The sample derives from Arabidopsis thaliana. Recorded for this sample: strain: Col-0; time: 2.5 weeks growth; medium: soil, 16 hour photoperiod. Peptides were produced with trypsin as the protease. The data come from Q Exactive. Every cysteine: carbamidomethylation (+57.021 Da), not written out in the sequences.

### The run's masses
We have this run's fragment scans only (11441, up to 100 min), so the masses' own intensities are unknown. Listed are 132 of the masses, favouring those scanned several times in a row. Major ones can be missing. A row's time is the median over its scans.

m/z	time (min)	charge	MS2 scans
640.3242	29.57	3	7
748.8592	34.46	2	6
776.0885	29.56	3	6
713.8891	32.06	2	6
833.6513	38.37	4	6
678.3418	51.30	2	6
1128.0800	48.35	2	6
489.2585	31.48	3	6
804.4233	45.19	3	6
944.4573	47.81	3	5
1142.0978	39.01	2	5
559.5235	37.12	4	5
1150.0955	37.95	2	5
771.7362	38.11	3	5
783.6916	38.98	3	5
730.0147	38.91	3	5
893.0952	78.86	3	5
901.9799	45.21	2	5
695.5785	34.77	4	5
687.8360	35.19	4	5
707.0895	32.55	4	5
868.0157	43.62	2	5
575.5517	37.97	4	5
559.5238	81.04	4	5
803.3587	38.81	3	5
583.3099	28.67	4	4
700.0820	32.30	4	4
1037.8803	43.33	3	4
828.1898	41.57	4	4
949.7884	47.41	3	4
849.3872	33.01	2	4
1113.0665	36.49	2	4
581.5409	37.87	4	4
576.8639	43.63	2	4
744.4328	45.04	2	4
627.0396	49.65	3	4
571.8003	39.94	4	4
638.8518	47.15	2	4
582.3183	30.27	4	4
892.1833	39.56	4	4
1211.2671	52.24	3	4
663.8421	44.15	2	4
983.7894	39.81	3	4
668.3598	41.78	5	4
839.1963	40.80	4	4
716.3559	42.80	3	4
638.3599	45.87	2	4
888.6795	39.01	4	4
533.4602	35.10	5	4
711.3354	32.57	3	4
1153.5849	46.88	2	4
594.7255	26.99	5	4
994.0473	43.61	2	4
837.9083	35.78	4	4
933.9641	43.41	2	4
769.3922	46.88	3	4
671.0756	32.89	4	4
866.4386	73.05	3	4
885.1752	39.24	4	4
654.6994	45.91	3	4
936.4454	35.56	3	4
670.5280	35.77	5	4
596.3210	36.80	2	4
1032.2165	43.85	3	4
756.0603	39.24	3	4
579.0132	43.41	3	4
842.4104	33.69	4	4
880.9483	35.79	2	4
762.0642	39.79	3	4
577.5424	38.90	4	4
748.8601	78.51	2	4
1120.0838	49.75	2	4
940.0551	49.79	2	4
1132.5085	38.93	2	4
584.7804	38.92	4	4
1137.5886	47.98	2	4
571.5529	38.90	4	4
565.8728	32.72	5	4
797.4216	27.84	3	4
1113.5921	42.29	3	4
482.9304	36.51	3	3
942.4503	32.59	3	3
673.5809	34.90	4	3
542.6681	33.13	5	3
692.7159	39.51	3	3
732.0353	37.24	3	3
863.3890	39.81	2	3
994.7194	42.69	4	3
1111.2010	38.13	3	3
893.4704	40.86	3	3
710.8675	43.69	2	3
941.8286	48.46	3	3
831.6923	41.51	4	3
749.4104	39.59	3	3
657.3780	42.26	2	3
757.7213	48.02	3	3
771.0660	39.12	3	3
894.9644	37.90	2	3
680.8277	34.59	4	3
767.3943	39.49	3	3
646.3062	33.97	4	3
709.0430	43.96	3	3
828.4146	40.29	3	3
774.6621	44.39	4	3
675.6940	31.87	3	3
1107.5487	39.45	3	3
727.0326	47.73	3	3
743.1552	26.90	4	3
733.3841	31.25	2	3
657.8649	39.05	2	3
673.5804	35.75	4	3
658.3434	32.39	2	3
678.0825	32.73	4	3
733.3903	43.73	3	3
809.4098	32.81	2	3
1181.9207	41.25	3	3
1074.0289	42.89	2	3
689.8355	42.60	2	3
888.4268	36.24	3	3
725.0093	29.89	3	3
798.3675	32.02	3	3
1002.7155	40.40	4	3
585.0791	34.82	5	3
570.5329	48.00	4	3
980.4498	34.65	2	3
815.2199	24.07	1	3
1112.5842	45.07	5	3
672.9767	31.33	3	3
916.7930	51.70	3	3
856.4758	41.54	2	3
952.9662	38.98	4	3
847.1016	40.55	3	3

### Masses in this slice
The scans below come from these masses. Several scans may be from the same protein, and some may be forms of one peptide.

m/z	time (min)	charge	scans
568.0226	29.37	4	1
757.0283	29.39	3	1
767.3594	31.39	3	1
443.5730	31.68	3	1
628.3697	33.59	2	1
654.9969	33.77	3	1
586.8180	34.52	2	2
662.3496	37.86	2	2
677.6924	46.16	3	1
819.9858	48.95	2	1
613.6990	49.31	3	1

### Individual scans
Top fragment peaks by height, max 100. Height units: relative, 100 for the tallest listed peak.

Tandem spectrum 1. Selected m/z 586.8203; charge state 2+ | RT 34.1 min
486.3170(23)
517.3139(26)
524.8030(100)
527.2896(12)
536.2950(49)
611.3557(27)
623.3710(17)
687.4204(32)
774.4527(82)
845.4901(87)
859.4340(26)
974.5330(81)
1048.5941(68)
Ranked matches:
* TPEASVAAALSR - 99%
Source protein: Homeobox-DDT domain protein RLT2 (RLT2, Q9FFH1)
Labelled peaks: y5 = 517.3139; y7 = 687.4204; y8 = 774.4527; y9 = 845.4901; y10 = 974.5330; y11++ = 536.2950; y11-H2O++ = 527.2896

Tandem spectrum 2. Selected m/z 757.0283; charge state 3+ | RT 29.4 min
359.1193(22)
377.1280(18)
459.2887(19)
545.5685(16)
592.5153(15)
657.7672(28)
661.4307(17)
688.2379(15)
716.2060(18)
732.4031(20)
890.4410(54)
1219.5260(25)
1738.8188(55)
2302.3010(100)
Ranked matches:
* SSDSIDDSEAAANPHVDVPSKK - 60%
Source protein: At2g44720/F16B22.21 (At2g44710, Q8RWQ1), if the peptide is right
Labelled peaks: y4 = 459.2887; y17++ = 890.4410; b4 = 377.1280; b4-H2O = 359.1193

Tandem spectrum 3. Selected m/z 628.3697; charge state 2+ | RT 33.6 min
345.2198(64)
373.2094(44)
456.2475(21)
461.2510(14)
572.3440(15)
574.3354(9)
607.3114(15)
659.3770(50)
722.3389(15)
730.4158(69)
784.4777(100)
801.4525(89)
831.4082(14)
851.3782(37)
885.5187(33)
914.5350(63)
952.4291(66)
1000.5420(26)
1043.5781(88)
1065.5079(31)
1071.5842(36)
Ranked matches:
* VLELAASVQPTK - 99%
Source protein: Glycine--tRNA ligase, chloroplastic/mitochondrial 2 (EDD1, Q8L785)
Labelled peaks: y3 = 345.2198; y5 = 572.3440; y6 = 659.3770; y7 = 730.4158; y8 = 801.4525; y9 = 914.5350; y10 = 1043.5781; y4-NH3 = 456.2475
Likely interfering peptide: TSLTEDFSPEK, charge 2, m/z 627.30; its peaks: y3 = 373.2094; y5 = 607.3114; y6 = 722.3389; y7 = 851.3782; y8 = 952.4291

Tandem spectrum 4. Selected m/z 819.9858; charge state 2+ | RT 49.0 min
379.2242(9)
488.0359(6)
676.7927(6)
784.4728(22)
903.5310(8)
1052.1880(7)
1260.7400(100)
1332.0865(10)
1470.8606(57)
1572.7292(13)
Ranked matches:
* APPLPFLLSSLLQSR - 90%
Source protein: Translocase of chloroplast 132, chloroplastic (TOC132, Q9SLF3)
Labelled peaks: y8 = 903.5310; y11 = 1260.7400; y13 = 1470.8606; y14++ = 784.4728

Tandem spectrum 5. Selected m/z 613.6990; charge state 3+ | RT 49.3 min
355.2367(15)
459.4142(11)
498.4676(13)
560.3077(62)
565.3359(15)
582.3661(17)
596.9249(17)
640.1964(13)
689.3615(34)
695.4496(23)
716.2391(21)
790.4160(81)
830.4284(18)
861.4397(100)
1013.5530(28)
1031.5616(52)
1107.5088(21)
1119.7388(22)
Ranked matches:
* LNALVALIGIATEGNTIR - 90%
Source protein: Homeobox-DDT domain protein RLT2 (RLT2, Q9FFH1)
Labelled peaks: y5 = 560.3077; y6 = 689.3615; y7 = 790.4160; y8 = 861.4397; y10 = 1031.5616; b6 = 582.3661; b7 = 695.4496; y10-H2O = 1013.5530; b6-NH3 = 565.3359; int ALVA = 355.2367

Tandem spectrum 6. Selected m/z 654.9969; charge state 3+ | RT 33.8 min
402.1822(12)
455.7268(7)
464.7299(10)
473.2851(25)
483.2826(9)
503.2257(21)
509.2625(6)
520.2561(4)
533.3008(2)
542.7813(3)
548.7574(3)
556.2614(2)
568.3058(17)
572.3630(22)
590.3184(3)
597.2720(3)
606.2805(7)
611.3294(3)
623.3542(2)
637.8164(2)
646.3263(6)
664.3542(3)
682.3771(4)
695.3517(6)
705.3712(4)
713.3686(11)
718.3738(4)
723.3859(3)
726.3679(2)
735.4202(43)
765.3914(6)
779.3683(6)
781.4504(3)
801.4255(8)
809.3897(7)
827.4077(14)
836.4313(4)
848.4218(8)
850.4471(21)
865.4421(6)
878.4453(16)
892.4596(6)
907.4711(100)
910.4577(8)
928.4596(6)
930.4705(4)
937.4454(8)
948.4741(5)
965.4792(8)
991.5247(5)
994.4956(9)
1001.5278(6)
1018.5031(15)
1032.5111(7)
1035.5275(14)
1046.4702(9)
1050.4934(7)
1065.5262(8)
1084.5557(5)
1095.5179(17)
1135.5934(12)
Ranked matches:
* TYHTPLNTQGDYVNALR - 99%
Source protein: Patched family protein (ATNPC1-2, F4JTN1)
Labelled peaks: y4 = 473.2851; y5 = 572.3630; y6 = 735.4202; y7 = 850.4471; y8 = 907.4711; y9 = 1035.5275; b3 = 402.1822; b4 = 503.2257; b6 = 713.3686; b7 = 827.4077; b8 = 928.4596; b8++ = 464.7299; y9-NH3 = 1018.5031; y9-H2O++ = 509.2625; b6-H2O = 695.3517; b7-H2O = 809.3897; b8-H2O = 910.4577; b8-H2O++ = 455.7268; b9-NH3++ = 520.2561; b10-H2O = 1095.5179; b10-NH3++ = 548.7574; b11-NH3++ = 606.2805

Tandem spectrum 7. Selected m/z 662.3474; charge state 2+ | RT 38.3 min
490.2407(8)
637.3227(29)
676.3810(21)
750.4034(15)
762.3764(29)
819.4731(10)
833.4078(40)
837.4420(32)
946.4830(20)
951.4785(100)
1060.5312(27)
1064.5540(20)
Ranked matches:
* SATINSIFDEVK - 90%
Source protein: Translocase of chloroplast 132, chloroplastic (TOC132, Q9SLF3)
Labelled peaks: y5 = 637.3227; y6 = 750.4034; y7 = 837.4420; y8 = 951.4785; y9 = 1064.5540

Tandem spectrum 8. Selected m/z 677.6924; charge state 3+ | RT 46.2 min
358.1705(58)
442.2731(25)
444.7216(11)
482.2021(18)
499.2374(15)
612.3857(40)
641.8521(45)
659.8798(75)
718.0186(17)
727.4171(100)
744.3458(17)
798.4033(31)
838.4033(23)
Ranked matches:
* NQPSIIFFDEIDGLAPVR - 60%
Source protein: ATPase family AAA domain-containing protein At1g05910 (At1g05910, F4IAE9), if the peptide is right
Labelled peaks: y4 = 442.2731; y6 = 612.3857; y7 = 727.4171

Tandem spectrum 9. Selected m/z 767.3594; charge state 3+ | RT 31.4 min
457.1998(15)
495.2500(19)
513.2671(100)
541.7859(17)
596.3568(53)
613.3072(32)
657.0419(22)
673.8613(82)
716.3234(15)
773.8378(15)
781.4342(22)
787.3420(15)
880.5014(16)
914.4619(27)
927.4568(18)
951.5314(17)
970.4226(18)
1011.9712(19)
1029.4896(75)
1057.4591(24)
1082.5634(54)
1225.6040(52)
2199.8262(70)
Ranked matches:
* TPEETSAANSSPVDGSASVPGPDK - 90%
Source protein: Phosphatidylinositol 3,4,5-trisphosphate 3-phosphatase and protein-tyrosine-phosphatase PTEN2A (PTEN2A, Q9LT75)
Labelled peaks: y5 = 513.2671; y10 = 914.4619; y11 = 1029.4896; y13 = 1225.6040; y13++ = 613.3072; b4 = 457.1998; b7 = 716.3234; b8 = 787.3420; y5-H2O = 495.2500; b10-H2O = 970.4226; b11-H2O = 1057.4591

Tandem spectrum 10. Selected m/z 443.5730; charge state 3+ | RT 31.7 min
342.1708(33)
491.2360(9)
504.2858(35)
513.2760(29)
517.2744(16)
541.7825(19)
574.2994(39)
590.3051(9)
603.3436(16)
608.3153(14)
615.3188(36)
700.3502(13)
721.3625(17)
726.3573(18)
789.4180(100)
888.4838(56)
Ranked matches:
* VFGHVGEVTEVR - 99%
Source protein: At2g44720/F16B22.21 (At2g44710, Q8RWQ1)
Labelled peaks: y4 = 504.2858; y5 = 603.3436; y7 = 789.4180; y8 = 888.4838; y9++ = 513.2760; y10++ = 541.7825; y11++ = 615.3188; b7 = 726.3573

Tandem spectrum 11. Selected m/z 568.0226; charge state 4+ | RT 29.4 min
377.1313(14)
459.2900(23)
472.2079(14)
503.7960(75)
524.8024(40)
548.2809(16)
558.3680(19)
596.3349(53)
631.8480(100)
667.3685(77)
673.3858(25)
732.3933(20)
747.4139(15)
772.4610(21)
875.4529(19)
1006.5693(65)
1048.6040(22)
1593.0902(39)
Ranked matches:
* SSDSIDDSEAAANPHVDVPSKK - 90%
Source protein: At2g44720/F16B22.21 (At2g44710, Q8RWQ1)
Labelled peaks: y4 = 459.2900; y5 = 558.3680; y6 = 673.3858; y7 = 772.4610; y9 = 1006.5693; y9++ = 503.7960; y11++ = 596.3349; y12++ = 631.8480; y13++ = 667.3685; b4 = 377.1313; b5-H2O = 472.2079; int PHVDV = 548.2809

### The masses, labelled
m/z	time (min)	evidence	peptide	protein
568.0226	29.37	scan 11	SSDSIDDSEAAANPHVDVPSKK	At2g44720/F16B22.21 (Q8RWQ1)
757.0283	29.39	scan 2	SSDSIDDSEAAANPHVDVPSKK (uncertain)	At2g44720/F16B22.21 (Q8RWQ1), if the peptide is right
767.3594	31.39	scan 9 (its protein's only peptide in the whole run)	TPEETSAANSSPVDGSASVPGPDK	PTEN2A (rests on one peptide)
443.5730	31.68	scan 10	VFGHVGEVTEVR	At2g44720/F16B22.21 (Q8RWQ1)
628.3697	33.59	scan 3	VLELAASVQPTK	EDD1
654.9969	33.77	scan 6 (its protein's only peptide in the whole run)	TYHTPLNTQGDYVNALR	ATNPC1-2 (rests on one peptide)
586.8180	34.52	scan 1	TPEASVAAALSR	RLT2
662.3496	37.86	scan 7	SATINSIFDEVK	TOC132
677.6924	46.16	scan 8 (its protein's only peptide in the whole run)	NQPSIIFFDEIDGLAPVR (uncertain)	At1g05910, if the peptide is right (rests on one peptide)
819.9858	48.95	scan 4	APPLPFLLSSLLQSR	TOC132
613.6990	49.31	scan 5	LNALVALIGIATEGNTIR	RLT2

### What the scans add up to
- Scans 1 and 5: 2 peptides of Homeobox-DDT domain protein RLT2 (RLT2, Q9FFH1). These scans cover residues 736-747 and 920-937 of its 1694 residues.
- Scans 4 and 7: 2 peptides of Translocase of chloroplast 132, chloroplastic (TOC132, Q9SLF3). These scans cover residues 588-599 and 808-822 of its 1206 residues.
- Scans 10 and 11: 2 peptides of At2g44720/F16B22.21 (At2g44710, Q8RWQ1). These scans cover residues 73-94 and 233-244 of its 809 residues. Scan 2 may belong here too.